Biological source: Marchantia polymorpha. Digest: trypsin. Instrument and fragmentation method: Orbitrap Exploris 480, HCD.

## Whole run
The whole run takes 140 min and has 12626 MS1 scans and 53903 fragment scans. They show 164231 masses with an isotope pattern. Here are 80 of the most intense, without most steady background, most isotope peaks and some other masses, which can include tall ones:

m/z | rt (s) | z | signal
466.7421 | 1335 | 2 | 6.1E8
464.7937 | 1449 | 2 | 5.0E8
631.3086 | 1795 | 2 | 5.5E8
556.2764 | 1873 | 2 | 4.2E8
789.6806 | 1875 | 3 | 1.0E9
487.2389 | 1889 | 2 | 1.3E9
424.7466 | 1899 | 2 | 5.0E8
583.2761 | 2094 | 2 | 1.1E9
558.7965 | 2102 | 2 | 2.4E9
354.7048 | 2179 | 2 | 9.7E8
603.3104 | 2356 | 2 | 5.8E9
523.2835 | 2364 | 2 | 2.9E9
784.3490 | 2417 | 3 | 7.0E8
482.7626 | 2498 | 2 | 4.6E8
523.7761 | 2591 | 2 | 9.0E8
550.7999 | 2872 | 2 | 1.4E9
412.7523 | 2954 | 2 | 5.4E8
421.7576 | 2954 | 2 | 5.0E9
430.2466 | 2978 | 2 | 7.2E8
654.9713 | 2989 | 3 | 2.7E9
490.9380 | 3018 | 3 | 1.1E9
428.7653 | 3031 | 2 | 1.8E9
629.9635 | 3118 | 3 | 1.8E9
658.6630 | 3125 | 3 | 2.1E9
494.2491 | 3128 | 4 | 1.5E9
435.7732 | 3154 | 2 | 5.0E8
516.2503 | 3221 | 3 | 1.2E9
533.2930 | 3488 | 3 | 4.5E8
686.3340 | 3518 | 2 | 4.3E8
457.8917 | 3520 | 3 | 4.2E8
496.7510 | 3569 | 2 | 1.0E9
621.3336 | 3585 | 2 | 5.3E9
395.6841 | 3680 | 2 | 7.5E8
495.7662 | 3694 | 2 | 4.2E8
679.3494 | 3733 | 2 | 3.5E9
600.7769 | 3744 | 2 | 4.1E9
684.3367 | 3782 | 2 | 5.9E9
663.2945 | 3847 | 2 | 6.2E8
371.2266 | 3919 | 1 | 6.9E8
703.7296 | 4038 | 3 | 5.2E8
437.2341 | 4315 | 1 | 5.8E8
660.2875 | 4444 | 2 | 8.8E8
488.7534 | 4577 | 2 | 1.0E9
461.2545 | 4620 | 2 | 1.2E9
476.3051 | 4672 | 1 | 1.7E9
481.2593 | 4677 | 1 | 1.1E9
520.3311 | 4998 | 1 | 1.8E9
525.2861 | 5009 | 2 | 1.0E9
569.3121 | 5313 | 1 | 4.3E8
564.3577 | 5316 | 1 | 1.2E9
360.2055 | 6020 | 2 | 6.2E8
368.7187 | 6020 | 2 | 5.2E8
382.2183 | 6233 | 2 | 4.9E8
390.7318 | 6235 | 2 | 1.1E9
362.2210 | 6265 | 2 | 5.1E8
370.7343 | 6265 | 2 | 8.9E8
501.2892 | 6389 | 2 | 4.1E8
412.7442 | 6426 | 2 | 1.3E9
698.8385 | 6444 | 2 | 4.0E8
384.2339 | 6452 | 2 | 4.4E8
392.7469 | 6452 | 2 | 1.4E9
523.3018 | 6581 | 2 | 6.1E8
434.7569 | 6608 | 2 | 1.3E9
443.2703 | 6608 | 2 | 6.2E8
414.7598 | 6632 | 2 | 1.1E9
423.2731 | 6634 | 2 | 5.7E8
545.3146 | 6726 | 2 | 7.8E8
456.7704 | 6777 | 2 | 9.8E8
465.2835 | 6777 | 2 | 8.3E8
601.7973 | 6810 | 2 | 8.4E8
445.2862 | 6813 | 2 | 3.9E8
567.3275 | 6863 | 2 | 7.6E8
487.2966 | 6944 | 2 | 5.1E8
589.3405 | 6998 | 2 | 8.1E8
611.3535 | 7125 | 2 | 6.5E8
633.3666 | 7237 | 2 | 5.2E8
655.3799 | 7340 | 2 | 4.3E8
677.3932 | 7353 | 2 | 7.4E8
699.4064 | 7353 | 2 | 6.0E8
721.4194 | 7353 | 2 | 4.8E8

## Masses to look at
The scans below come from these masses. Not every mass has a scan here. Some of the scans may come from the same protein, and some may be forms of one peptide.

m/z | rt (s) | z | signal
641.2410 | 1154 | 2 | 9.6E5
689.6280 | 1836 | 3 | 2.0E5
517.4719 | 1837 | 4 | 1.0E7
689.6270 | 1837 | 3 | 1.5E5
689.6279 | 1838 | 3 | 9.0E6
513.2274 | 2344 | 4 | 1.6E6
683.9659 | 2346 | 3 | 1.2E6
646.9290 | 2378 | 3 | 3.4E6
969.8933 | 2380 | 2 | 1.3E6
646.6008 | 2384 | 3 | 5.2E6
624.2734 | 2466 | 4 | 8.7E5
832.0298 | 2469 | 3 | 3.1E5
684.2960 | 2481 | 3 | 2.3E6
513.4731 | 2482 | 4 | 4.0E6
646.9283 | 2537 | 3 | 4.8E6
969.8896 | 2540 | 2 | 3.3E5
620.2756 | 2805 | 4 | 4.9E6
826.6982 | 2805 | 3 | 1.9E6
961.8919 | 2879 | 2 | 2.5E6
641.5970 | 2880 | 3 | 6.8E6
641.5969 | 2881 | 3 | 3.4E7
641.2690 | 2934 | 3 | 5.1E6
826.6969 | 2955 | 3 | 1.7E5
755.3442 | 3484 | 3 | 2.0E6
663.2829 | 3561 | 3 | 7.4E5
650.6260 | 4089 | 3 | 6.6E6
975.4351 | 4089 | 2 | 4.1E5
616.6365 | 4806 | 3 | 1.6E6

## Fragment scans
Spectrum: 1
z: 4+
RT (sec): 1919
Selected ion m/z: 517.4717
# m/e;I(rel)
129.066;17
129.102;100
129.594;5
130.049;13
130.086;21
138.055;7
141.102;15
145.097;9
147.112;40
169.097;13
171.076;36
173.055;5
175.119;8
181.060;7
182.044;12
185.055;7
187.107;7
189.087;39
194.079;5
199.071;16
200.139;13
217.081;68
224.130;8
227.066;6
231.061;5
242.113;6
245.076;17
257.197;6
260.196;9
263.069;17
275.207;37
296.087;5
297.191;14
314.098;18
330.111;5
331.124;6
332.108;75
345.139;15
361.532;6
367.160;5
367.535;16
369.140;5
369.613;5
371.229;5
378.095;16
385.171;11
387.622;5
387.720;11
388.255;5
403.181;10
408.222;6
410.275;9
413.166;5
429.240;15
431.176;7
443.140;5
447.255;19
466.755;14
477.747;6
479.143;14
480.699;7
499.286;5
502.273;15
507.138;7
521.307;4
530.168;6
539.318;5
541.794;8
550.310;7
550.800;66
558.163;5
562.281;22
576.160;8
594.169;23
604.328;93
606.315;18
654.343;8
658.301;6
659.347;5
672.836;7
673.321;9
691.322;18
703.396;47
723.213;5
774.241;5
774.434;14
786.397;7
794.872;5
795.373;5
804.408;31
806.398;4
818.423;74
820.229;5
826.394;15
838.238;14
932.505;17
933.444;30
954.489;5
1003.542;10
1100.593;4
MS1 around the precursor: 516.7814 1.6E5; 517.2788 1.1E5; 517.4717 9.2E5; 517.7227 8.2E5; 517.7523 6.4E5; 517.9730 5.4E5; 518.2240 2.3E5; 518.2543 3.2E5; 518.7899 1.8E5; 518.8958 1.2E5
Assignments: 129.102 (y1-H2O) | 332.108 (b3) | 217.081 (b2) | 550.800 (y10++) | 147.112 (y1) | 189.087 (a2) | 275.207 (y2) | 804.408 (y7) | 594.169 (b5) | 562.281 (y5) | 130.086 (y1-NH3) | 447.255 (y4) | 314.098 (b3-H2O) | 691.322 (y6) | 606.315 (y11-H2O++) | 263.069 (internal-DM[Oxidation]) | 932.505 (y8) | 245.076 (internal-DE) | 378.095 (internal-DDM[Oxidation]) | 199.071 (b2-H2O) | 367.535 (y10+++) | 141.102 (internal-PA-CO) | 429.240 (y4-H2O) | 502.273 (y9++) | 838.238 (b7) | 297.191 (internal-PAK) | 466.755 (y8++) | 479.143 (b4) | 169.097 (internal-PA) | 200.139 (internal-AK) | 1003.542 (y9) | 410.275 (internal-PAKL) | 224.130 (y4++) | 654.343 (internal-PAKLEN[Deamidated]) | 576.160 (b5-H2O) | 541.794 (y10-H2O++) | 187.107 (y3-NH3++) | 672.836 (y12++) | 507.138 (internal-DM[Oxidation]DE) | 786.397 (y7-H2O) | 257.197 (y2-H2O) | 530.168 (b5-CH4SO) | 227.066 (internal-DE-H2O) | 795.373 (y14++ isotope) | 820.229 (b7-H2O) | 723.213 (b6) | 774.241 (b7-CH4SO) | 371.229 (internal-KLE) | 413.166 (internal-DEPA) | 129.594 (y2-NH3++) | 794.872 (y14++) | 539.318 (internal-PAKLE) | 231.061 (internal-DD) | 173.055 (internal-N[Deamidated]G) | 1100.593 (y10)
Proposed sequence: TDDM[Oxidation]DEDEPAKLEN[Deamidated]GDKK
Confidence in the match: firm, 99%

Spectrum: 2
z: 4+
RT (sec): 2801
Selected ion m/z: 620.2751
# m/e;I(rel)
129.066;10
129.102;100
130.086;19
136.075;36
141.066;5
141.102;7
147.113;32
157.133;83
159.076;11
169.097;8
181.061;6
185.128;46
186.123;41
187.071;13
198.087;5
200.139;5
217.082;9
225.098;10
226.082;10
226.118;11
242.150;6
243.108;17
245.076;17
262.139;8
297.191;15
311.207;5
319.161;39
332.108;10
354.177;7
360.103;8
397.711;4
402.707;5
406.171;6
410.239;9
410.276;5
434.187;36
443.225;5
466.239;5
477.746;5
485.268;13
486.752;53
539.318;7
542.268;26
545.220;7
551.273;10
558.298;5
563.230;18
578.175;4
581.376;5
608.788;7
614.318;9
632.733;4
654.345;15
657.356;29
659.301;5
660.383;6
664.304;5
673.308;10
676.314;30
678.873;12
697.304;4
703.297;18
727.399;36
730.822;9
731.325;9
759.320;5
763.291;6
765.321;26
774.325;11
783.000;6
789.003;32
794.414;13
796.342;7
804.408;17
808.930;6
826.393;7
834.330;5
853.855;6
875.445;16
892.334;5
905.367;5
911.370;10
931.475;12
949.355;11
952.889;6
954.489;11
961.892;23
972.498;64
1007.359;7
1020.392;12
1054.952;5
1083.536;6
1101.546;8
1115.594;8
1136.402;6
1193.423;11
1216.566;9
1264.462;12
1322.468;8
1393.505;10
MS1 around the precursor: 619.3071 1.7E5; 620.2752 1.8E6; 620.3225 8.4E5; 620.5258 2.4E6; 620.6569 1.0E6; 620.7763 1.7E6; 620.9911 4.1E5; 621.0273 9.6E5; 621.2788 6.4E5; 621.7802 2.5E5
Assignments: 129.102 (y1-H2O) | 157.133 (a2) | 972.498 (y9) | 486.752 (y9++) | 185.128 (b2) | 186.123 (internal-GK) | 319.161 (y3) | 434.187 (y4) | 147.113 (y1) | 789.003 (y22+++) | 676.314 (y6) | 657.356 (b7) | 542.268 (y10-H2O++) | 765.321 (y21+++) | 961.892 (y17++) | 130.086 (y1-NH3) | 703.297 (y19+++) | 563.230 (y5) | 245.076 (internal-DE) | 804.408 (y7) | 875.445 (y8) | 297.191 (internal-PAK) | 654.345 (internal-PAKLEN[Deamidated]) | 187.071 (internal-GE) | 954.489 (y9-H2O) | 159.076 (internal-GE-CO) | 332.108 (internal-TDD) | 911.370 (y16++) | 673.308 (y12++) | 129.066 (internal-AG) | 551.273 (y10++) | 1216.566 (y11) | 731.325 (y13++ isotope) | 730.822 (y13++) | 217.082 (internal-TD) | 262.139 (y2) | 1101.546 (y10) | 360.103 (internal-DED) | 169.097 (internal-PA) | 608.788 (y11++) | 539.318 (internal-PAKLE) | 796.342 (y14++) | 141.102 (internal-PA-CO) | 545.220 (y5-H2O) | 952.889 (y17-H2O++) | 1083.536 (y10-H2O) | 242.150 (b3) | 853.855 (y15++) | 477.746 (y9-H2O++) | 200.139 (internal-AK) | 664.304 (y12-H2O++) | 402.707 (y7++) | 410.276 (internal-PAKL)
Proposed sequence: IAGEGKTDDMDEDEPAKLEN[Deamidated]GDK
Confidence in the match: firm, 99%

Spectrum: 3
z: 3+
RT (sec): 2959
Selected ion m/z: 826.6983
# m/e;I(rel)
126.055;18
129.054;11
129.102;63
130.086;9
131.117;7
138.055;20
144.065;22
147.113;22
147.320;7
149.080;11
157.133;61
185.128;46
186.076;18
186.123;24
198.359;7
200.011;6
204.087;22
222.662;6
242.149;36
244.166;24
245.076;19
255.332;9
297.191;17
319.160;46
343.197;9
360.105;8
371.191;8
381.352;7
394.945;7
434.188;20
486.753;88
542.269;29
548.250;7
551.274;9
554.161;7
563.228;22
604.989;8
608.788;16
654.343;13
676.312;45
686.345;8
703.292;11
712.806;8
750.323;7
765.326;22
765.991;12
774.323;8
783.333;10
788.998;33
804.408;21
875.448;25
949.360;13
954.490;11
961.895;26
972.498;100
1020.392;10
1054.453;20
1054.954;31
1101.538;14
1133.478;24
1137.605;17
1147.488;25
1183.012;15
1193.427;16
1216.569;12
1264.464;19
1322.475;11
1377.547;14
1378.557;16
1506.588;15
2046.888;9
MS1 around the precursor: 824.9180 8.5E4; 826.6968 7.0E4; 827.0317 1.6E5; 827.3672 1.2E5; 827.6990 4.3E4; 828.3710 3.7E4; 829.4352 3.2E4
Same neutral mass as scan 2, in a different charge state, but 3 min later. The peaks in common include that scan's y9++, y10, y10++, y11, y11++, y17++, y21+++ and y22+++.
Assignments: 972.498 (y9) | 486.753 (y9++) | 129.102 (y1-H2O) | 157.133 (a2) | 319.160 (y3) | 185.128 (b2) | 676.312 (y6) | 242.149 (b3) | 788.998 (y22+++) | 1054.954 (y19++ isotope) | 542.269 (y10-H2O++) | 961.895 (y17++) | 875.448 (y8) | 1147.488 (y21++) | 186.123 (internal-GK) | 1133.478 (b11) | 147.113 (y1) | 563.228 (y5) | 765.326 (y21+++) | 804.408 (y7) | 1054.453 (y19++) | 434.188 (y4) | 245.076 (internal-DE) | 297.191 (internal-PAK) | 608.788 (y11++) | 1378.557 (b13 isotope) | 1506.588 (b14) | 1183.012 (y22++) | 1101.538 (y10) | 1377.547 (b13) | 654.343 (internal-PAKLEN[Deamidated]) | 1216.569 (y11) | 954.490 (y9-H2O) | 551.274 (y10++) | 343.197 (a4) | 130.086 (y1-NH3) | 371.191 (b4) | 360.105 (internal-DED)
Proposed sequence: IAGEGKTDDMDEDEPAKLEN[Deamidated]GDK
Confidence in the match: firm, 99%

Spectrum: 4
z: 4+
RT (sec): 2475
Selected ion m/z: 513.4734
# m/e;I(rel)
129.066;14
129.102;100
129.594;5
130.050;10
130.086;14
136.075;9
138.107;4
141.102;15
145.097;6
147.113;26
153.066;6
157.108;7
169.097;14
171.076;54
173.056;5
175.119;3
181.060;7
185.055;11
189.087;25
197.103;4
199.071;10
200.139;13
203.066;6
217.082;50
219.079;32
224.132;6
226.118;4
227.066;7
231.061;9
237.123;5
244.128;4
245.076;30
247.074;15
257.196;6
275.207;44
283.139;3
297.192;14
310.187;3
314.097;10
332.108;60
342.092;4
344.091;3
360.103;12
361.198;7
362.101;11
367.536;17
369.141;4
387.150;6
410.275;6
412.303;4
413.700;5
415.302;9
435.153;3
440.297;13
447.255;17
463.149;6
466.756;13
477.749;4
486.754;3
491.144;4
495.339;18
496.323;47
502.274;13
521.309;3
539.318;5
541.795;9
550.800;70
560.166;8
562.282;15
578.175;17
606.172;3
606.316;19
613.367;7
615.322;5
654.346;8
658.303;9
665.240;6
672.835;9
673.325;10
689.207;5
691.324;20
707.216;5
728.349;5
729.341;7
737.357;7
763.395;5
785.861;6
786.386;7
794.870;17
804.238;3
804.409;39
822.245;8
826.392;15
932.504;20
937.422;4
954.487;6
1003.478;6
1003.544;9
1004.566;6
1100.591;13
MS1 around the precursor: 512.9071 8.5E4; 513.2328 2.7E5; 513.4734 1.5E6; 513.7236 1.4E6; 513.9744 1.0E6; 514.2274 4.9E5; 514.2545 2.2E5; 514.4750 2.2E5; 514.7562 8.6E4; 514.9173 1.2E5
Against scan 1, this peptide measures about 15.99 Da lighter. Recurring here: that scan's y8++, y9, y9++, y10, y10++, y10+++, y12++ and y14++. Moved by the same mass: that scan's b4 to 463.149, b5 to 578.175, b6 to 707.216, b7 to 822.245.
Assignments: 129.102 (y1-H2O) | 550.800 (y10++) | 332.108 (b3) | 217.082 (b2) | 275.207 (y2) | 804.409 (y7) | 219.079 (internal-DM-CO) | 245.076 (internal-DE) | 147.113 (y1) | 189.087 (a2) | 932.504 (y8) | 691.324 (y6) | 606.316 (y11-H2O++) | 578.175 (b5) | 794.870 (y14++) | 367.536 (y10+++) | 447.255 (y4) | 247.074 (internal-DM) | 141.102 (internal-PA-CO) | 562.282 (y5) | 297.192 (internal-PAK) | 130.086 (y1-NH3) | 169.097 (internal-PA) | 1100.591 (y10) | 466.756 (y8++) | 502.274 (y9++) | 200.139 (internal-AK) | 360.103 (internal-DED) | 362.101 (internal-DDM) | 314.097 (b3-H2O) | 199.071 (b2-H2O) | 672.835 (y12++) | 541.795 (y10-H2O++) | 1003.544 (y9) | 231.061 (internal-DD) | 654.346 (internal-PAKLEN[Deamidated]) | 560.166 (b5-H2O) | 822.245 (b7) | 737.357 (y13++) | 227.066 (internal-DE-H2O) | 410.275 (internal-PAKL) | 203.066 (internal-DD-CO) | 257.196 (y2-H2O) | 224.132 (y4++) | 463.149 (b4) | 785.861 (y14-H2O++) | 615.322 (y11++) | 173.056 (internal-N[Deamidated]G) | 707.216 (b6) | 728.349 (y13-H2O++) | 129.594 (y2-NH3++) | 689.207 (b6-H2O) | 539.318 (internal-PAKLE) | 342.092 (internal-DED-H2O) | 138.107 (y2++) | 491.144 (internal-DMDE) | 244.128 (internal-DK) | 804.238 (b7-H2O) | 435.153 (a4)
Proposed sequence: TDDMDEDEPAKLEN[Deamidated]GDKK
Confidence in the match: firm, 99%

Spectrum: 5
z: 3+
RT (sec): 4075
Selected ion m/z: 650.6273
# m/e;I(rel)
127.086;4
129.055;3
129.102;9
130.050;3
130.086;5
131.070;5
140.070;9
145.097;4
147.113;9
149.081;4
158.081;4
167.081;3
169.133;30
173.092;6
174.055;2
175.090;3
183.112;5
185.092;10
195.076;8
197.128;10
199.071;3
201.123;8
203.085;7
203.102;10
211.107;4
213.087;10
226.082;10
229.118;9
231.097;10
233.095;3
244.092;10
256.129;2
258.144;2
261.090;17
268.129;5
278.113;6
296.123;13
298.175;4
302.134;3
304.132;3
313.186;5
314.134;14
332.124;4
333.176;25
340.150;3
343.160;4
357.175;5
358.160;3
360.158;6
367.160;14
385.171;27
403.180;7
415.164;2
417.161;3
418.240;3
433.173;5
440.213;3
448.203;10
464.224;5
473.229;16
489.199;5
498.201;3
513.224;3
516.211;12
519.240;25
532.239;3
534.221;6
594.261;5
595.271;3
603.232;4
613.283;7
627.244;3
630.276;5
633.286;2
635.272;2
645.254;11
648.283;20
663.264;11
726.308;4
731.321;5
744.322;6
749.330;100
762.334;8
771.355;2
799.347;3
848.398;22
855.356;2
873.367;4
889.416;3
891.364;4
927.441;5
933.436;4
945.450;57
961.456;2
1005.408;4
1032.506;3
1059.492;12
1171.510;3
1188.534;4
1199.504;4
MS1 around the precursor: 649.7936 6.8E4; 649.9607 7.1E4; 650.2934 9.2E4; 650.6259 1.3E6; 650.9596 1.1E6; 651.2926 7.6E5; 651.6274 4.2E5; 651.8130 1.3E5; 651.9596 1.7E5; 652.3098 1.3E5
Assignments: 749.330 (y7) | 945.450 (y9) | 169.133 (internal-PV-CO) | 385.171 (b4-H2O) | 333.176 (y3) | 519.240 (y5) | 848.398 (y8) | 648.283 (y6) | 261.090 (internal-ME) | 473.229 (y9++) | 314.134 (b3-H2O) | 1059.492 (y10) | 516.211 (b5-H2O) | 663.264 (b6) | 645.254 (b6-H2O) | 203.102 (a2) | 448.203 (y4) | 226.082 (internal-EN-H2O) | 244.092 (internal-EN) | 213.087 (b2-H2O) | 231.097 (b2) | 197.128 (internal-PV) | 229.118 (internal-EV) | 147.113 (y1) | 129.102 (y1-H2O) | 201.123 (internal-VT) | 762.334 (b7) | 203.085 (internal-AM) | 613.283 (internal-PVTEAD) | 403.180 (b4) | 173.092 (internal-TA) | 744.322 (b7-H2O) | 360.158 (internal-MEV) | 534.221 (b5) | 731.321 (y7-H2O) | 433.173 (internal-TAME) | 630.276 (y6-H2O) | 927.441 (y9-H2O) | 183.112 (internal-VT-H2O) | 464.224 (y9-H2O++) | 489.199 (internal-MEVE) | 130.086 (y1-NH3) | 343.160 (internal-VEN) | 1188.534 (y11) | 298.175 (internal-PVT) | 145.097 (internal-TA-CO) | 211.107 (internal-EV-H2O) | 1005.408 (b9) | 332.124 (internal-AME) | 873.367 (b8-H2O) | 175.090 (internal-AM-CO) | 233.095 (internal-ME-CO) | 302.134 (internal-TEA) | 304.132 (internal-TAM) | 440.213 (internal-VENP) | 1171.510 (y11-NH3) | 340.150 (internal-EVE-H2O) | 358.160 (internal-EVE) | 417.161 (internal-TEAD) | 258.144 (y2-H2O) | 635.272 (a6)
Proposed sequence: ETTAMEVENPVTEADGEK
Confidence in the match: firm, 99%

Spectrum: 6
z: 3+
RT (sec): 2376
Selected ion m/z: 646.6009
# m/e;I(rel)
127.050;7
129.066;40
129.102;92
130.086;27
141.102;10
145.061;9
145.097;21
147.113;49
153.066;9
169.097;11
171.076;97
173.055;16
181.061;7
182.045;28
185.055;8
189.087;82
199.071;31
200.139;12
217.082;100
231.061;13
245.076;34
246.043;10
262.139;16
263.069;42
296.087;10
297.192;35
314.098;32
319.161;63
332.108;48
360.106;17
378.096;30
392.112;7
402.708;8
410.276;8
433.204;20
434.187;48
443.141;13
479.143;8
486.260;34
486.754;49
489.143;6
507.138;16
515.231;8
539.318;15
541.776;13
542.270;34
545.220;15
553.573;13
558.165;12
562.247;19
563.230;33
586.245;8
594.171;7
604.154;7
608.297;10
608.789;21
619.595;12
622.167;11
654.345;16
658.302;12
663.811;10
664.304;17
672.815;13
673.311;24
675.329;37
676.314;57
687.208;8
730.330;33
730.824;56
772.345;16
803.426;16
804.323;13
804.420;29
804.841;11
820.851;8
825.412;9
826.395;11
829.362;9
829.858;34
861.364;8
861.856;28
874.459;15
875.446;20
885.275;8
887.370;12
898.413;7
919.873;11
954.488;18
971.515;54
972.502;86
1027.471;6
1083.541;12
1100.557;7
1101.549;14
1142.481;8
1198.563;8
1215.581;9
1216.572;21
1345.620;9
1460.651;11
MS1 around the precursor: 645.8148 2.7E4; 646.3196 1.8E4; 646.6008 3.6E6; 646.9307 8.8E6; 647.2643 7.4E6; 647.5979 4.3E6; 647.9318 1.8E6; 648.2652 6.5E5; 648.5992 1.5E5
Relative to scan 1, the neutral mass is about 129.08 Da lighter. Recurring here: that scan's b2, b3, b4, b5 and y1. Shifted by that mass: scan 1's y5 to 433.204 (y4 here), y6 to 562.247 (y5 here), y7 to 675.329 (y6 here), y8 to 803.426 (y7 here), y9 to 874.459 (y8 here).
Assignments: 217.082 (b2) | 129.102 (y1-H2O) | 189.087 (a2) | 319.161 (y3) | 971.515 (y9) | 147.113 (y1) | 332.108 (b3) | 675.329 (y6) | 297.192 (internal-PAK) | 486.260 (y9++) | 542.270 (y10-NH3++) | 730.330 (y13++) | 314.098 (b3-H2O) | 199.071 (b2-H2O) | 378.096 (internal-DDM[Oxidation]) | 130.086 (y1-NH3) | 433.204 (y4) | 562.247 (y5) | 954.488 (y9-NH3) | 360.106 (internal-DED) | 664.304 (y12-NH3++) | 803.426 (y7) | 262.139 (y2) | 507.138 (internal-DM[Oxidation]DE) | 545.220 (y5-NH3) | 874.459 (y8) | 539.318 (internal-PAKLE) | 541.776 (y10-H2O++) | 672.815 (y12++) | 658.302 (y6-NH3) | 608.297 (y11++) | 663.811 (y12-H2O++) | 829.362 (y15-CH4SO++) | 1215.581 (y11) | 479.143 (b4) | 410.276 (internal-PAKL) | 861.364 (y15++) | 1198.563 (y11-NH3) | 392.112 (internal-M[Oxidation]DE) | 594.171 (b5) | 1100.557 (y10) | 489.143 (internal-DEDE)
Proposed sequence: TDDM[Oxidation]DEDEPAKLENGDK
Confidence in the match: firm, 99%

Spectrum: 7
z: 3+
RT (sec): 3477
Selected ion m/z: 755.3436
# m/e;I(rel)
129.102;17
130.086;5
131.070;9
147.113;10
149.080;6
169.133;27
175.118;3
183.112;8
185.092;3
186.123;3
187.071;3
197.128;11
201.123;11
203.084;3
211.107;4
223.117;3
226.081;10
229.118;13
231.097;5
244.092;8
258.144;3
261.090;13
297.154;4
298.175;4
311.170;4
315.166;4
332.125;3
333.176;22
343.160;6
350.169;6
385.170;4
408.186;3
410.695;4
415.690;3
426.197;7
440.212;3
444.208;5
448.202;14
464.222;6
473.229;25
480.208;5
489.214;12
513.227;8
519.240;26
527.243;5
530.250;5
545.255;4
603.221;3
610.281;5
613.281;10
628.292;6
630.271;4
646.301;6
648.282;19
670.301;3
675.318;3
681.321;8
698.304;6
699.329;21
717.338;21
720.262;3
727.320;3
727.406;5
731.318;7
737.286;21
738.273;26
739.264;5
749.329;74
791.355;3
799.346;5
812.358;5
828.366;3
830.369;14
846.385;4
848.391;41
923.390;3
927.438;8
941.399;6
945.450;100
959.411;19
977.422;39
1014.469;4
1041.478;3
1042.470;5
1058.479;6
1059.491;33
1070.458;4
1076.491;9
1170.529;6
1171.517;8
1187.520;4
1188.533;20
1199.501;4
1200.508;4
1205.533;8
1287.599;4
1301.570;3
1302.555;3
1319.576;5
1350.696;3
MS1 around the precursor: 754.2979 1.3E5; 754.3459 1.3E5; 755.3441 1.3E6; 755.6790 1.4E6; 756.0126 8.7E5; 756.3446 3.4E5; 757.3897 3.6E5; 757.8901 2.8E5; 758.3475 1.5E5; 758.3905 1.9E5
Relative to scan 5, the neutral mass is about 314.15 Da heavier. Shared peaks include that scan's y4, y5, y6, y7, y9, y9++, y10 and y11. Moved by the same mass: that scan's b2 to 545.255 (b5 here), b4 to 717.338 (b7 here), b6 to 977.422 (b9 here), b7 to 1076.491 (b10 here), b9 to 1319.576 (b12 here).
Assignments: 945.450 (y9) | 749.329 (y7) | 977.422 (b9) | 1059.491 (y10) | 169.133 (internal-PV-CO) | 519.240 (y5) | 473.229 (y9++) | 333.176 (y3) | 717.338 (b7) | 699.329 (b7-H2O) | 1188.533 (y11) | 648.282 (y6) | 959.411 (b9-H2O) | 129.102 (y1-H2O) | 448.202 (y4) | 830.369 (b8-H2O) | 229.118 (internal-EV) | 261.090 (internal-ME) | 489.214 (b9++) | 197.128 (internal-PV) | 201.123 (internal-VT) | 226.081 (internal-EN-H2O) | 147.113 (y1) | 613.281 (internal-PVTEAD) | 1076.491 (b10) | 1205.533 (b11) | 1171.517 (y11-NH3) | 183.112 (internal-VT-H2O) | 244.092 (internal-EN) | 927.438 (y9-H2O) | 426.197 (b4-H2O) | 731.318 (y7-H2O) | 1058.479 (b10-H2O) | 343.160 (internal-VEN) | 646.301 (b6) | 149.080 (b3-H2O++) | 350.169 (b7-H2O++) | 1170.529 (y11-H2O) | 628.292 (b6-H2O) | 464.222 (y9-H2O++) | 231.097 (internal-ET) | 130.086 (y1-NH3) | 480.208 (b9-H2O++) | 1042.470 (y10-NH3) | 444.208 (b4) | 1319.576 (b12) | 527.243 (b5-H2O) | 530.250 (y10++) | 297.154 (b3-H2O) | 211.107 (internal-EV-H2O) | 298.175 (internal-PVT) | 311.170 (internal-NPV) | 1287.599 (y12) | 315.166 (b3) | 545.255 (b5) | 1187.520 (b11-H2O) | 630.271 (y6-H2O) | 186.123 (internal-GK) | 1301.570 (b12-H2O) | 1041.478 (y10-H2O) | 187.071 (b2) | 203.084 (internal-AM) | 1302.555 (b12-NH3) | 332.125 (internal-AME) | 415.690 (b8-H2O++) | 440.212 (internal-VENP) | 258.144 (y2-H2O)
Proposed sequence: EGKETTAMEVENPVTEADGEK
Confidence in the match: firm, 99%

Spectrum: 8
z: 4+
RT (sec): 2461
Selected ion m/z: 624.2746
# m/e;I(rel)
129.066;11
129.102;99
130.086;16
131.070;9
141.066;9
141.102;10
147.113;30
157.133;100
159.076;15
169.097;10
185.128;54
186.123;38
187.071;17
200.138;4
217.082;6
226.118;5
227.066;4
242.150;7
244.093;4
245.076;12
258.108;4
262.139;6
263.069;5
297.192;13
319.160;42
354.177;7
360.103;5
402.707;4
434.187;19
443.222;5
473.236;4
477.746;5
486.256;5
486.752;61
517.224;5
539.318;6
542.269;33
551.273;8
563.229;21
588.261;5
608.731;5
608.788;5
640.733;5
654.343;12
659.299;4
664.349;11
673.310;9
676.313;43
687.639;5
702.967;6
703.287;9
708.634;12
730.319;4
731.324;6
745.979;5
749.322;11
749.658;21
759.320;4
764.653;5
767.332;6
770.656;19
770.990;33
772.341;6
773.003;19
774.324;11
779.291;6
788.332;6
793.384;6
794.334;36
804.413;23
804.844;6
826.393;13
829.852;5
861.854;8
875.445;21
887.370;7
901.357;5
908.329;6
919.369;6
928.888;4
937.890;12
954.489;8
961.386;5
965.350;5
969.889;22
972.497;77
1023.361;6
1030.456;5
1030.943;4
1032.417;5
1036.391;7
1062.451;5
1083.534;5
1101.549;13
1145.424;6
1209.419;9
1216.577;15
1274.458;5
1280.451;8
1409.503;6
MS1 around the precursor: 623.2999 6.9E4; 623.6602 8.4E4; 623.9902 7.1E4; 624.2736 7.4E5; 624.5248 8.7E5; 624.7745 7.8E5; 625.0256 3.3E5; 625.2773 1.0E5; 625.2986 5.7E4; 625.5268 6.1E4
Relative to scan 3, the neutral mass is about 16.00 Da heavier. Shared peaks include scan 3's y7, y8, y9, y9++, y10, y10++, y11 and y11++. Shifted by that mass, divided by the ion's charge: that scan's y17++ to 969.889, y19++ to 1062.451, y21+++ to 770.656, y22+++ to 794.334.
Assignments: 157.133 (a2) | 129.102 (y1-H2O) | 972.497 (y9) | 486.752 (y9++) | 185.128 (b2) | 676.313 (y6) | 319.160 (y3) | 186.123 (internal-GK) | 794.334 (y22+++) | 542.269 (y10-H2O++) | 770.990 (y21+++ isotope) | 147.113 (y1) | 804.413 (y7) | 969.889 (y17++) | 563.229 (y5) | 875.445 (y8) | 434.187 (y4) | 770.656 (y21+++) | 187.071 (internal-GE) | 130.086 (y1-NH3) | 1216.577 (y11) | 159.076 (internal-GE-CO) | 1101.549 (y10) | 297.192 (internal-PAK) | 937.890 (y17-CH4SO++) | 708.634 (y19+++) | 654.343 (internal-PAKLEN[Deamidated]) | 245.076 (internal-DE) | 129.066 (internal-AG) | 141.102 (internal-PA-CO) | 169.097 (internal-PA) | 673.310 (y12++) | 551.273 (y10++) | 954.489 (y9-H2O) | 861.854 (y15++) | 242.150 (b3) | 887.370 (y16-CH4SO++) | 919.369 (y16++) | 539.318 (internal-PAKLE) | 262.139 (y2) | 217.082 (internal-TD) | 1030.456 (y19-CH4SO++) | 486.256 (internal-KLEN[Deamidated]) | 1083.534 (y10-H2O) | 1062.451 (y19++) | 477.746 (y9-H2O++) | 608.788 (y11++) | 687.639 (b19+++) | 829.852 (y15-CH4SO++) | 360.103 (internal-DED) | 263.069 (internal-DM[Oxidation]) | 402.707 (y7++) | 227.066 (internal-DE-H2O) | 200.138 (internal-AK) | 244.093 (internal-GEG) | 1030.943 (b19++) | 258.108 (internal-AGE)
Proposed sequence: IAGEGKTDDM[Oxidation]DEDEPAKLEN[Deamidated]GDK
Confidence in the match: firm, 99%

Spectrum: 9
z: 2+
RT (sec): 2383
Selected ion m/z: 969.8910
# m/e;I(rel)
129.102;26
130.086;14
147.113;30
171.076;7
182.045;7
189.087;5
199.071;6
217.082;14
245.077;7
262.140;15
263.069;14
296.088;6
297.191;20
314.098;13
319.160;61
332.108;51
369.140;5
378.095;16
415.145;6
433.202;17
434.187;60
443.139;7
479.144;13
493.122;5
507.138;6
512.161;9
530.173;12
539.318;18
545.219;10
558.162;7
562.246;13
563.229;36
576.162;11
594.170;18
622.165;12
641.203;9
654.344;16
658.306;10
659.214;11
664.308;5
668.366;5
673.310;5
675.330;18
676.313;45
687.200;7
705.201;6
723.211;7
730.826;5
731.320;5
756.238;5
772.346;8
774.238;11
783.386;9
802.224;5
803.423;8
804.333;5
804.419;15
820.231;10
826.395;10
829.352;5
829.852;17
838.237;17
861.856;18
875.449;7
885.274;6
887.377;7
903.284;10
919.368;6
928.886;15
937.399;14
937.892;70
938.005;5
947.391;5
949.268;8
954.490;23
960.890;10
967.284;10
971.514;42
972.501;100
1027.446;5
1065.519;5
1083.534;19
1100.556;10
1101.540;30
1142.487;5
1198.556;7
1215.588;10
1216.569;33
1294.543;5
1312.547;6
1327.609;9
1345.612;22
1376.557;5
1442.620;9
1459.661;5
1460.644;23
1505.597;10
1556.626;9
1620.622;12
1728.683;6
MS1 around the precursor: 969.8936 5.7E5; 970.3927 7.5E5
Relative to scan 6, this peptide measures about 0.99 Da heavier. The peaks in common include that scan's b2, b3, b4, b5, y1, y2 and y3. Moved by the same mass: that scan's y4 to 434.187, y5 to 563.229, y6 to 676.313, y7 to 804.419, y8 to 875.449.
Assignments: 972.501 (y9) | 937.892 (p-CH4SO++) | 319.160 (y3) | 434.187 (y4) | 332.108 (b3) | 676.313 (y6) | 563.229 (y5) | 1216.569 (y11) | 1101.540 (y10) | 147.113 (y1) | 129.102 (y1-H2O) | 954.490 (y9-H2O) | 1460.644 (y13) | 1345.612 (y12) | 297.191 (internal-PAK) | 1083.534 (y10-H2O) | 539.318 (internal-PAKLE) | 861.856 (y15++) | 594.170 (b5) | 829.852 (y15-CH4SO++) | 838.237 (b7) | 654.344 (internal-PAKLEN[Deamidated]) | 378.095 (internal-DDM[Oxidation]) | 804.419 (y7) | 262.140 (y2) | 130.086 (y1-NH3) | 217.082 (b2) | 263.069 (internal-DM[Oxidation]) | 479.144 (b4) | 314.098 (b3-H2O) | 1620.622 (b14) | 530.173 (b5-CH4SO) | 774.238 (b7-CH4SO) | 659.214 (b6-CH4SO) | 576.162 (b5-H2O) | 1505.597 (b13) | 967.284 (b8) | 960.890 (p-H2O++) | 903.284 (b8-CH4SO) | 658.306 (y6-H2O) | 545.219 (y5-H2O) | 820.231 (b7-H2O) | 1442.620 (y13-H2O) | 1327.609 (y12-H2O) | 1556.626 (b14-CH4SO) | 772.346 (y14-CH4SO++) | 949.268 (b8-H2O) | 723.211 (b6) | 1198.556 (y11-H2O) | 245.077 (internal-DE) | 875.449 (y8) | 705.201 (b6-H2O) | 1312.547 (b12-CH4SO) | 1728.683 (b16-CH4SO) | 507.138 (internal-DM[Oxidation]DE) | 919.368 (y16++) | 199.071 (b2-H2O) | 415.145 (b4-CH4SO) | 1376.557 (b12) | 673.310 (y12++) | 493.122 (internal-DDM[Oxidation]D) | 189.087 (a2) | 804.333 (y14++) | 664.308 (y12-H2O++) | 730.826 (y13++)
Proposed sequence: TDDM[Oxidation]DEDEPAKLEN[Deamidated]GDK
Confidence in the match: firm, 99%

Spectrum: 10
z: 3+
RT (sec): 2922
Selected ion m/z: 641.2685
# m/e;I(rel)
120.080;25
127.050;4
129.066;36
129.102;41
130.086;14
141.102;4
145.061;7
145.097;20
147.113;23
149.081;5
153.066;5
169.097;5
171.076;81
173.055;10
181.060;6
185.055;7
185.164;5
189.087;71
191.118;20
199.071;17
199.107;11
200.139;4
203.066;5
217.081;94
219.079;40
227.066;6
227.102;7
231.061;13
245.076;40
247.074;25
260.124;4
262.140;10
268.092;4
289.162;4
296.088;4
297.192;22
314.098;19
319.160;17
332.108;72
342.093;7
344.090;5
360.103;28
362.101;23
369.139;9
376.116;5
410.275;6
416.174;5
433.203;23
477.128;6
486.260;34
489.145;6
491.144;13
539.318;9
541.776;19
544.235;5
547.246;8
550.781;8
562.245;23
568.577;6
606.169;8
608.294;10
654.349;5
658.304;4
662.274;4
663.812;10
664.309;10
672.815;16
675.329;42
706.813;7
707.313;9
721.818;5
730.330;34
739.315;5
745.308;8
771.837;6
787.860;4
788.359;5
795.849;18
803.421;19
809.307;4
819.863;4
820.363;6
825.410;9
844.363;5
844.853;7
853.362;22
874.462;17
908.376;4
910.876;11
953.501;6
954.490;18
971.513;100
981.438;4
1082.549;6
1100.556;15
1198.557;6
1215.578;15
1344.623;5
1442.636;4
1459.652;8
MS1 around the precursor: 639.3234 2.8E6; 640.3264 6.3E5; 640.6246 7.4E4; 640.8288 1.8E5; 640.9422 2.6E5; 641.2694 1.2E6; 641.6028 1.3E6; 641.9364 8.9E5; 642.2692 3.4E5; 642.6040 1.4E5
Relative to scan 6, the neutral mass is about 16.00 Da lighter. Shared peaks include that scan's y8, y9, y9++, y10, y11, y11++, y12++ and y13++. Moved by the same mass, divided by the ion's charge: scan 6's y15++ to 853.362.
Assignments: 971.513 (y9) | 217.081 (b2) | 332.108 (b3) | 189.087 (a2) | 675.329 (y6) | 129.102 (y1-H2O) | 219.079 (internal-DM-CO) | 245.076 (internal-DE) | 486.260 (y9++) | 730.330 (y13++) | 360.103 (internal-DED) | 247.074 (internal-DM) | 147.113 (y1) | 433.203 (y4) | 362.101 (internal-DDM) | 562.245 (y5) | 297.192 (internal-PAK) | 853.362 (y15++) | 541.776 (y10-H2O++) | 314.098 (b3-H2O) | 803.421 (y7) | 795.849 (y14++) | 954.490 (y9-NH3) | 319.160 (y3) | 199.071 (b2-H2O) | 874.462 (y8) | 672.815 (y12++) | 1100.556 (y10) | 1215.578 (y11) | 130.086 (y1-NH3) | 231.061 (internal-DD) | 491.144 (internal-DMDE) | 910.876 (y16++) | 199.107 (internal-EP-CO) | 664.309 (y12-NH3++) | 608.294 (y11++) | 262.140 (y2) | 173.055 (internal-GD) | 663.812 (y12-H2O++) | 539.318 (internal-PAKLE) | 1459.652 (y13) | 745.308 (b13++) | 550.781 (y10++) | 145.061 (internal-GD-CO) | 227.102 (internal-EP) | 342.093 (internal-DED-H2O) | 844.853 (y15-NH3++) | 1082.549 (y10-H2O) | 227.066 (internal-DE-H2O) | 489.145 (internal-DEDE) | 1198.557 (y11-NH3) | 477.128 (internal-DDMD) | 410.275 (internal-PAKL) | 953.501 (y9-H2O) | 376.116 (internal-MDE) | 844.363 (y15-H2O++) | 1344.623 (y12) | 169.097 (internal-PA) | 544.235 (y5-H2O) | 721.818 (y13-NH3++) | 416.174 (y4-NH3) | 203.066 (internal-DD-CO) | 200.139 (internal-AK) | 658.304 (y6-NH3) | 1442.636 (y13-NH3) | 141.102 (internal-PA-CO)
Proposed sequence: TDDMDEDEPAKLENGDK
Confidence in the match: firm, 99%

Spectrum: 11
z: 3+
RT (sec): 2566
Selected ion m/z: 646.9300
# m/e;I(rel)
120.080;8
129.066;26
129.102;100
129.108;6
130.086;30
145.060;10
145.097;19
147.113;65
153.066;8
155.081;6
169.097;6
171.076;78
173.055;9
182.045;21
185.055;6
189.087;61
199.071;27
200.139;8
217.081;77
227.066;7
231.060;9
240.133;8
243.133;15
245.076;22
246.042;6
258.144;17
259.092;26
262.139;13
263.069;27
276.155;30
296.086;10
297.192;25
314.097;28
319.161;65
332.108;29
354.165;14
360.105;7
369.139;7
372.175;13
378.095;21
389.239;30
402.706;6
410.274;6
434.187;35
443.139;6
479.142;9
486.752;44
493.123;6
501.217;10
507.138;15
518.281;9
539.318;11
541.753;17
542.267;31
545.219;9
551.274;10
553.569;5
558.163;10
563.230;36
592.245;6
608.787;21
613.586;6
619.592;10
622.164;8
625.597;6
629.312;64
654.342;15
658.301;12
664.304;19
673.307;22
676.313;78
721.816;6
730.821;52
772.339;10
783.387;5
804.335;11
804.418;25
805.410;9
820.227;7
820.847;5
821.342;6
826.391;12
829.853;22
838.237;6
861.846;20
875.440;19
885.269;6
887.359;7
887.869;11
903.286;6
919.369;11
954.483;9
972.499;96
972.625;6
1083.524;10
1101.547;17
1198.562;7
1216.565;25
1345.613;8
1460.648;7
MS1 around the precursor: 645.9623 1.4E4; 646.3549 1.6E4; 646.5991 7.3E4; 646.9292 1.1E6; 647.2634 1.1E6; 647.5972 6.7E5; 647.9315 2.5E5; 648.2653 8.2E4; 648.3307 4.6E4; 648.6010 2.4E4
Same neutral mass as scan 9, at another charge, but 3 min later. Recurring here: that scan's y11, y12, y12++, y13, y13++, y14++, y15++ and y16++.
Assignments: 129.102 (y1-H2O) | 972.499 (y9) | 676.313 (y6) | 217.081 (b2) | 319.161 (y3) | 147.113 (y1) | 189.087 (a2) | 730.821 (y13++) | 486.752 (y9++) | 563.230 (y5) | 434.187 (y4) | 542.267 (y10-H2O++) | 130.086 (y1-NH3) | 332.108 (b3) | 314.097 (b3-H2O) | 199.071 (b2-H2O) | 263.069 (internal-DM[Oxidation]) | 297.192 (internal-PAK) | 1216.565 (y11) | 673.307 (y12++) | 829.853 (y15-CH4SO++) | 245.076 (internal-DE) | 608.787 (y11++) | 378.095 (internal-DDM[Oxidation]) | 861.846 (y15++) | 664.304 (y12-H2O++) | 875.440 (y8) | 1101.547 (y10) | 654.342 (internal-PAKLEN[Deamidated]) | 507.138 (internal-DM[Oxidation]DE) | 243.133 (internal-LE) | 262.139 (y2) | 658.301 (y6-H2O) | 539.318 (internal-PAKLE) | 804.335 (y14++) | 919.369 (y16++) | 145.060 (internal-N[Deamidated]G-CO) | 772.339 (y14-CH4SO++) | 551.274 (y10++) | 1083.524 (y10-H2O) | 231.060 (internal-DD) | 173.055 (internal-N[Deamidated]G) | 545.219 (y5-H2O) | 479.142 (b4) | 954.483 (y9-H2O) | 200.139 (internal-AK) | 1345.613 (y12) | 227.066 (internal-DE-H2O) | 360.105 (internal-DED) | 1460.648 (y13) | 1198.562 (y11-H2O) | 820.227 (b7-H2O) | 169.097 (internal-PA) | 493.123 (internal-DDM[Oxidation]D) | 721.816 (y13-H2O++) | 838.237 (b7) | 402.706 (y7++) | 410.274 (internal-PAKL) | 903.286 (b8-CH4SO) | 625.597 (p-CH4SO+++)
Proposed sequence: TDDM[Oxidation]DEDEPAKLEN[Deamidated]GDK
Confidence in the match: firm, 99%

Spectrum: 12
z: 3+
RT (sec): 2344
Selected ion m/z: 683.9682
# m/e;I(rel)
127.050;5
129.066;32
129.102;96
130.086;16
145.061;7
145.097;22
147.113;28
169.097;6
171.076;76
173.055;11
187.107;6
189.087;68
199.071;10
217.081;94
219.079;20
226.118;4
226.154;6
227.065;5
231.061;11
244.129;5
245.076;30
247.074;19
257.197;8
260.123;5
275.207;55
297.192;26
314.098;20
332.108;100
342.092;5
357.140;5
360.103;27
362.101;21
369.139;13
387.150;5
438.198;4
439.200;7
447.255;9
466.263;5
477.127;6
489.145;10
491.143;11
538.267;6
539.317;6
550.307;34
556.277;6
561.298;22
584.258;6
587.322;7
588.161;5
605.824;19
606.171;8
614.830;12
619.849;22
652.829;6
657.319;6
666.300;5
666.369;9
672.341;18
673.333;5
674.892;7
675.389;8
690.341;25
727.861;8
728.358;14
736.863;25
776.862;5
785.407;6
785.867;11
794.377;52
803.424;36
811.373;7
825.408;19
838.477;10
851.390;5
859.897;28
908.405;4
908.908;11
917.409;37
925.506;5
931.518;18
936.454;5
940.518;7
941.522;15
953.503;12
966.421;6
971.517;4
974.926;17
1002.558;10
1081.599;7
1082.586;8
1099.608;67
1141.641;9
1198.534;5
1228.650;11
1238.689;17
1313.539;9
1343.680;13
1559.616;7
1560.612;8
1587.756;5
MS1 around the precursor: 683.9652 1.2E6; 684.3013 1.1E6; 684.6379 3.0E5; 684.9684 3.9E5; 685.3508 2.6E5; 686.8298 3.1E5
Against scan 4, the neutral mass is about 0.98 Da lighter. Shared peaks include that scan's b2, b3, y1, y2 and y4. Moved by the same mass, divided by the ion's charge: scan 4's y5 to 561.298, y6 to 690.341, y7 to 803.424, y8 to 931.518, y8++ to 466.263.
Assignments: 332.108 (b3) | 129.102 (y1-H2O) | 217.081 (b2) | 189.087 (a2) | 1099.608 (y10) | 275.207 (y2) | 794.377 (y14++) | 917.409 (y16++) | 803.424 (y7) | 550.307 (y10++) | 245.076 (internal-DE) | 859.897 (y15++) | 147.113 (y1) | 360.103 (internal-DED) | 297.192 (internal-PAK) | 736.863 (y13++) | 690.341 (y6) | 561.298 (y5) | 362.101 (internal-DDM) | 314.098 (b3-H2O) | 219.079 (internal-DM-CO) | 247.074 (internal-DM) | 605.824 (y11-H2O++) | 672.341 (y12++) | 931.518 (y8) | 974.926 (y17++) | 130.086 (y1-NH3) | 728.358 (y13-H2O++ isotope) | 1343.680 (y12) | 614.830 (y11++) | 1228.650 (y11) | 173.055 (internal-GD) | 491.143 (internal-DMDE) | 231.061 (internal-DD) | 785.867 (y14-NH3++) | 199.071 (b2-H2O) | 1002.558 (y9) | 489.145 (internal-DEDE) | 447.255 (y4) | 727.861 (y13-H2O++) | 1082.586 (y10-NH3) | 257.197 (y2-H2O) | 145.061 (internal-GD-CO) | 1081.599 (y10-H2O) | 539.317 (internal-PAKLE) | 169.097 (internal-PA) | 187.107 (y3-NH3++) | 785.407 (y7-H2O) | 477.127 (internal-DDMD) | 244.129 (internal-DK) | 466.263 (y8++) | 1587.756 (y14) | 227.065 (internal-DE-H2O) | 851.390 (y15-NH3++) | 342.092 (internal-DED-H2O) | 908.405 (y16-H2O++)
Proposed sequence: TDDMDEDEPAKLENGDKK
Confidence in the match: firm, 99%

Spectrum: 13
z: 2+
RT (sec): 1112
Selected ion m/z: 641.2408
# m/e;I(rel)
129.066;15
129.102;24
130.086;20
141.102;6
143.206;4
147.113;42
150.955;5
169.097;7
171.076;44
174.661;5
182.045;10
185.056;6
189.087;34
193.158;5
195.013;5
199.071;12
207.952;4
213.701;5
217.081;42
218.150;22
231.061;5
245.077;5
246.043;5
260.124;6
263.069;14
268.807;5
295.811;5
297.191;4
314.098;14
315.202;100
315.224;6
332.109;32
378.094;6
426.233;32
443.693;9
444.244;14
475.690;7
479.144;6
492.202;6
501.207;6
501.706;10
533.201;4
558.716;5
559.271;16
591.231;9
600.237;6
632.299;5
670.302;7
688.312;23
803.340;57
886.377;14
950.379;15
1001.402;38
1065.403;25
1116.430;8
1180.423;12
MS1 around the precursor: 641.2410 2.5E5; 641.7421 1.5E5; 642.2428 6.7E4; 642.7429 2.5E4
Compared with scan 6, the neutral mass is about 656.31 Da lighter. Recurring here: scan 6's b2, b3, b4 and y1. Shifted by that mass, divided by the ion's charge: that scan's y8 to 218.150 (y2 here), y9 to 315.202 (y3 here), y10 to 444.244 (y4 here), y11 to 559.271 (y5 here), y15++ to 533.201 (y9++ here).
Assignments: 315.202 (y3) | 803.340 (y7) | 217.081 (b2) | 147.113 (y1) | 1001.402 (y9-CH4SO) | 189.087 (a2) | 332.109 (b3) | 426.233 (y4-H2O) | 1065.403 (y9) | 129.102 (y1-H2O) | 688.312 (y6) | 218.150 (y2) | 130.086 (y1-NH3) | 559.271 (y5) | 950.379 (y8) | 263.069 (internal-DM[Oxidation]) | 444.244 (y4) | 314.098 (b3-H2O) | 886.377 (y8-CH4SO) | 199.071 (b2-H2O) | 1180.423 (y10) | 443.693 (y8-CH4SO++) | 1116.430 (y10-CH4SO) | 169.097 (internal-PA) | 475.690 (y8++) | 670.302 (y6-H2O) | 479.144 (b4) | 378.094 (internal-DDM[Oxidation]) | 501.207 (y9-CH4SO++) | 141.102 (internal-PA-CO) | 245.077 (internal-DE) | 231.061 (internal-DD) | 533.201 (y9++) | 297.191 (y3-H2O)
Proposed sequence: TDDM[Oxidation]DEDEPAK
Confidence in the match: firm, 99%

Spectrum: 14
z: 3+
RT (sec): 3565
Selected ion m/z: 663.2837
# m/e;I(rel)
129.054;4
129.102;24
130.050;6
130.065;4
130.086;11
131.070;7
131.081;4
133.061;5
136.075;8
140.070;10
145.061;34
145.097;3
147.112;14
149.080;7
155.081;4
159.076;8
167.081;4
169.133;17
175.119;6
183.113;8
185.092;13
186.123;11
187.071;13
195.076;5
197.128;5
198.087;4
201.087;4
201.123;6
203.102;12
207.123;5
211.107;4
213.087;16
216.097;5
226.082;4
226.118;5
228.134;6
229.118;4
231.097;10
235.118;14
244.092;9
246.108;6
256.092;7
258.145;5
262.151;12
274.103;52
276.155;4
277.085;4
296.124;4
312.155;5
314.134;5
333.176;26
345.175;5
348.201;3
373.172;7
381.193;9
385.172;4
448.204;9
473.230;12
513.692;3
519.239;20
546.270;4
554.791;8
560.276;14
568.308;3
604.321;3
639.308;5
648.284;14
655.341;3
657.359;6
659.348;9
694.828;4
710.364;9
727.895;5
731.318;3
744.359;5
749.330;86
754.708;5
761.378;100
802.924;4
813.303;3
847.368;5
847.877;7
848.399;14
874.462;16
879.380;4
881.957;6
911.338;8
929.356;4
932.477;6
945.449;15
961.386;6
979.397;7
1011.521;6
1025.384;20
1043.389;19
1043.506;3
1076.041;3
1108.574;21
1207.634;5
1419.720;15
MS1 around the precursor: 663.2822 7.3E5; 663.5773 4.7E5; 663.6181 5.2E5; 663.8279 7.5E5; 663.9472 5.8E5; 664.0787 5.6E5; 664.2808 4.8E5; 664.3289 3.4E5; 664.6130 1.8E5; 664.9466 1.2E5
Compared with scan 5, this peptide measures about 37.97 Da heavier. Shared peaks include scan 5's y3, y4, y5, y6, y7, y8, y9 and y9++. Moved by the same mass: scan 5's b9 to 1043.389.
Assignments: 749.330 (y7) | 333.176 (y3) | 129.102 (y1-H2O) | 519.239 (y5) | 1025.384 (b9-H2O) | 1043.389 (b9) | 213.087 (b2-H2O) | 945.449 (y9) | 147.112 (y1) | 848.399 (y8) | 648.284 (y6) | 203.102 (a2) | 473.230 (y9++) | 130.086 (y1-NH3) | 231.097 (b2) | 448.204 (y4) | 244.092 (internal-ADG) | 911.338 (b8-H2O) | 979.397 (b9-CH4SO) | 314.134 (b3-H2O) | 258.145 (y2-H2O) | 929.356 (b8) | 276.155 (y2) | 385.172 (b4-H2O) | 879.380 (y16++) | 731.318 (y7-H2O)
Proposed sequence: ETTAM[Oxidation]EVENPVTEADGEK with a sodium ion in place of a proton (+21.982 Da); the site is not settled
Confidence in the match: good, 90%

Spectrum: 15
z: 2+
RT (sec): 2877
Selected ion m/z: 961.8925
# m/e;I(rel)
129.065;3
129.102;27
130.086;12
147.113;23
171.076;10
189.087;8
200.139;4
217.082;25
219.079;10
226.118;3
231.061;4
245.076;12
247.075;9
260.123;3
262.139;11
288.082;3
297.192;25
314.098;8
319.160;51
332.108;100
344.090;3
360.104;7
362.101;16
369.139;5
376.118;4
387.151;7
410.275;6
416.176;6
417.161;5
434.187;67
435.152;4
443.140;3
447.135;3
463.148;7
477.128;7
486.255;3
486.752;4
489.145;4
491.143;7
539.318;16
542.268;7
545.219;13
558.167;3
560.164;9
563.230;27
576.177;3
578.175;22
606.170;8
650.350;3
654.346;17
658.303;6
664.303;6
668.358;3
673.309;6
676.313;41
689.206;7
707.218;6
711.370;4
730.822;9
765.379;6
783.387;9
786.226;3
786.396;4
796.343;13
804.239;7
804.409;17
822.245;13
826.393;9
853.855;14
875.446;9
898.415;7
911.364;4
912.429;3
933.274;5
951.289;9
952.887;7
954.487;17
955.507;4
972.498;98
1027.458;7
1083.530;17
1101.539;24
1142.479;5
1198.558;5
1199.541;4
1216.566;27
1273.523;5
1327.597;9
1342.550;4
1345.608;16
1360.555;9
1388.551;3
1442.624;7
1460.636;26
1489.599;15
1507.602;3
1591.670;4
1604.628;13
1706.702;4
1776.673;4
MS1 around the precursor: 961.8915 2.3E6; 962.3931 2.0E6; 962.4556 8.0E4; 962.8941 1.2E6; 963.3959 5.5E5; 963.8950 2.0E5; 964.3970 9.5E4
Against scan 10, this peptide measures about 0.99 Da heavier. The peaks in common include scan 10's b2, b3, y1, y2 and y3. Moved by the same mass: that scan's y4 to 434.187, y5 to 563.230, y6 to 676.313, y7 to 804.409, y8 to 875.446.
Assignments: 332.108 (b3) | 972.498 (y9) | 434.187 (y4) | 319.160 (y3) | 676.313 (y6) | 129.102 (y1-H2O) | 563.230 (y5) | 1216.566 (y11) | 1460.636 (y13) | 217.082 (b2) | 297.192 (internal-PAK) | 1101.539 (y10) | 147.113 (y1) | 578.175 (b5) | 804.409 (y7) | 654.346 (internal-PAKLEN[Deamidated]) | 954.487 (y9-H2O) | 1083.530 (y10-H2O) | 539.318 (internal-PAKLE) | 362.101 (internal-DDM) | 1345.608 (y12) | 1489.599 (b13) | 853.855 (y15++) | 822.245 (b7) | 545.219 (y5-H2O) | 796.343 (y14++) | 1604.628 (b14) | 245.076 (internal-DE) | 130.086 (y1-NH3) | 262.139 (y2) | 219.079 (internal-DM-CO) | 875.446 (y8) | 247.075 (internal-DM) | 1360.555 (b12) | 560.164 (b5-H2O) | 1327.597 (y12-H2O) | 951.289 (b8) | 730.822 (y13++) | 314.098 (b3-H2O) | 189.087 (a2) | 360.104 (internal-DED) | 491.143 (internal-DMDE) | 542.268 (y10-H2O++) | 477.128 (internal-DDMD) | 952.887 (p-H2O++) | 1442.624 (y13-H2O) | 463.148 (b4) | 689.206 (b6-H2O) | 804.239 (b7-H2O) | 707.218 (b6) | 673.309 (y12++) | 410.275 (internal-PAKL) | 664.303 (y12-H2O++) | 416.176 (y4-H2O) | 658.303 (y6-H2O) | 1198.558 (y11-H2O) | 933.274 (b8-H2O) | 417.161 (y4-NH3) | 1342.550 (b12-H2O) | 486.752 (y9++) | 200.139 (internal-AK) | 1199.541 (y11-NH3) | 1776.673 (b16) | 1591.670 (y14) | 231.061 (internal-DD) | 786.396 (y7-H2O) | 435.152 (a4) | 376.118 (internal-MDE) | 1706.702 (y15) | 911.364 (y16++) | 489.145 (internal-DEDE) | 486.255 (internal-KLEN[Deamidated]) | 288.082 (internal-N[Deamidated]GD)
Proposed sequence: TDDMDEDEPAKLEN[Deamidated]GDK
Confidence in the match: firm, 99%

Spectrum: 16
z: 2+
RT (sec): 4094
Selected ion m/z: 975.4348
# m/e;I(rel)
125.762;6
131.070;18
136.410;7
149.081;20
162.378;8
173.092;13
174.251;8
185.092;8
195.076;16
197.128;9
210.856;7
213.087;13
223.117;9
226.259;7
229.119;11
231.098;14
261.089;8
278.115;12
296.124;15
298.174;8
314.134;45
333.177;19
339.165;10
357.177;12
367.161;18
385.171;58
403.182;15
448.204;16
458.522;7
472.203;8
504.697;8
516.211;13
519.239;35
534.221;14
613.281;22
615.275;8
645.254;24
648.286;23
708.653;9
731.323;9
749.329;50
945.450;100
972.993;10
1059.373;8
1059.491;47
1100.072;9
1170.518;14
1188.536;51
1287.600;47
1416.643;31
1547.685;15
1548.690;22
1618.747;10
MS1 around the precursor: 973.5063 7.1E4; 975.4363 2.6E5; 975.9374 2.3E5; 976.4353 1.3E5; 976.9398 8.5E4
The same neutral mass as scan 5, in a different charge state and at about the same time. Recurring here: that scan's y3, y4, y5, y6, y7, y9, y10 and y11.
Assignments: 945.450 (y9) | 385.171 (b4-H2O) | 1188.536 (y11) | 749.329 (y7) | 1059.491 (y10) | 1287.600 (y12) | 314.134 (b3-H2O) | 519.239 (y5) | 1416.643 (y13) | 645.254 (b6-H2O) | 648.286 (y6) | 1548.690 (y14 isotope) | 613.281 (internal-PVTEAD) | 333.177 (y3) | 448.204 (y4) | 403.182 (b4) | 1547.685 (y14) | 534.221 (b5) | 1170.518 (y11-H2O) | 231.098 (b2) | 173.092 (internal-TA) | 213.087 (b2-H2O) | 516.211 (b5-H2O) | 229.119 (internal-EV) | 197.128 (internal-PV) | 731.323 (y7-H2O) | 298.174 (internal-PVT) | 261.089 (internal-ME) | 472.203 (internal-EVEN)
Proposed sequence: ETTAMEVENPVTEADGEK
Confidence in the match: firm, 99%

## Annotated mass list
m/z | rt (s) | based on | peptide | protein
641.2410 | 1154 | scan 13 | TDDM[Oxidation]DEDEPAK | Nucleolar protein 56 (A0A176VUP9)
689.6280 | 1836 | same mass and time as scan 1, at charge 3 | TDDM[Oxidation]DEDEPAKLEN[Deamidated]GDKK | Nucleolar protein 56 (A0A176VUP9)
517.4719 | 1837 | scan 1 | TDDM[Oxidation]DEDEPAKLEN[Deamidated]GDKK | Nucleolar protein 56 (A0A176VUP9)
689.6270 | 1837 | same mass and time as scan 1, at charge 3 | TDDM[Oxidation]DEDEPAKLEN[Deamidated]GDKK | Nucleolar protein 56 (A0A176VUP9)
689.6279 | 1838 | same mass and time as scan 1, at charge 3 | TDDM[Oxidation]DEDEPAKLEN[Deamidated]GDKK | Nucleolar protein 56 (A0A176VUP9)
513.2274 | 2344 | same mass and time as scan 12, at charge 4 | TDDMDEDEPAKLENGDKK | Nucleolar protein 56 (A0A176VUP9)
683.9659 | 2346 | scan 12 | TDDMDEDEPAKLENGDKK | Nucleolar protein 56 (A0A176VUP9)
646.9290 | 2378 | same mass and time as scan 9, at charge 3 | TDDM[Oxidation]DEDEPAKLEN[Deamidated]GDK | Nucleolar protein 56 (A0A176VUP9)
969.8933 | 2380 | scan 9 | TDDM[Oxidation]DEDEPAKLEN[Deamidated]GDK | Nucleolar protein 56 (A0A176VUP9)
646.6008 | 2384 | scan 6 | TDDM[Oxidation]DEDEPAKLENGDK | Nucleolar protein 56 (A0A176VUP9)
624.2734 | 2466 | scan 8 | IAGEGKTDDM[Oxidation]DEDEPAKLEN[Deamidated]GDK | Nucleolar protein 56 (A0A176VUP9)
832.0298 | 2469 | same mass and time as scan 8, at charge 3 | IAGEGKTDDM[Oxidation]DEDEPAKLEN[Deamidated]GDK | Nucleolar protein 56 (A0A176VUP9)
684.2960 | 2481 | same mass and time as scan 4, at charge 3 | TDDMDEDEPAKLEN[Deamidated]GDKK | Nucleolar protein 56 (A0A176VUP9)
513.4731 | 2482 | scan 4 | TDDMDEDEPAKLEN[Deamidated]GDKK | Nucleolar protein 56 (A0A176VUP9)
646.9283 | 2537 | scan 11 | TDDM[Oxidation]DEDEPAKLEN[Deamidated]GDK | Nucleolar protein 56 (A0A176VUP9)
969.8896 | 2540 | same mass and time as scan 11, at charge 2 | TDDM[Oxidation]DEDEPAKLEN[Deamidated]GDK | Nucleolar protein 56 (A0A176VUP9)
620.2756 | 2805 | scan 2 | IAGEGKTDDMDEDEPAKLEN[Deamidated]GDK | Nucleolar protein 56 (A0A176VUP9)
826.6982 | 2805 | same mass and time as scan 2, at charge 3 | IAGEGKTDDMDEDEPAKLEN[Deamidated]GDK | Nucleolar protein 56 (A0A176VUP9)
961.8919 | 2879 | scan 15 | TDDMDEDEPAKLEN[Deamidated]GDK | Nucleolar protein 56 (A0A176VUP9)
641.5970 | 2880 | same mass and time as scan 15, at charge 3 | TDDMDEDEPAKLEN[Deamidated]GDK | Nucleolar protein 56 (A0A176VUP9)
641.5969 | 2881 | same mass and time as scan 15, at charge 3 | TDDMDEDEPAKLEN[Deamidated]GDK | Nucleolar protein 56 (A0A176VUP9)
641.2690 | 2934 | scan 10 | TDDMDEDEPAKLENGDK | Nucleolar protein 56 (A0A176VUP9)
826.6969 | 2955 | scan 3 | IAGEGKTDDMDEDEPAKLEN[Deamidated]GDK | Nucleolar protein 56 (A0A176VUP9)
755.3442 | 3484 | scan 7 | EGKETTAMEVENPVTEADGEK | Nucleolar protein 56 (A0A176VUP9)
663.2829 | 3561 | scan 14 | ETTAM[Oxidation]EVENPVTEADGEK plus a sodium ion in place of a proton (+21.982 Da), site not determined | Nucleolar protein 56 (A0A176VUP9)
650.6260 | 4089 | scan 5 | ETTAMEVENPVTEADGEK | Nucleolar protein 56 (A0A176VUP9)
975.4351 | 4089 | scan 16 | ETTAMEVENPVTEADGEK | Nucleolar protein 56 (A0A176VUP9)
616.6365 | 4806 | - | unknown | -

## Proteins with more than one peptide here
- Scans 1, 2, 3, 4, 5, 6, 7, 8, 9, 10, 11, 12, 13, 14, 15 and 16: 6 peptides of Nucleolar protein 56 (AXG93_2415s1090, A0A176VUP9). These scans cover residues 474-497 and 503-523 of its 618 residues.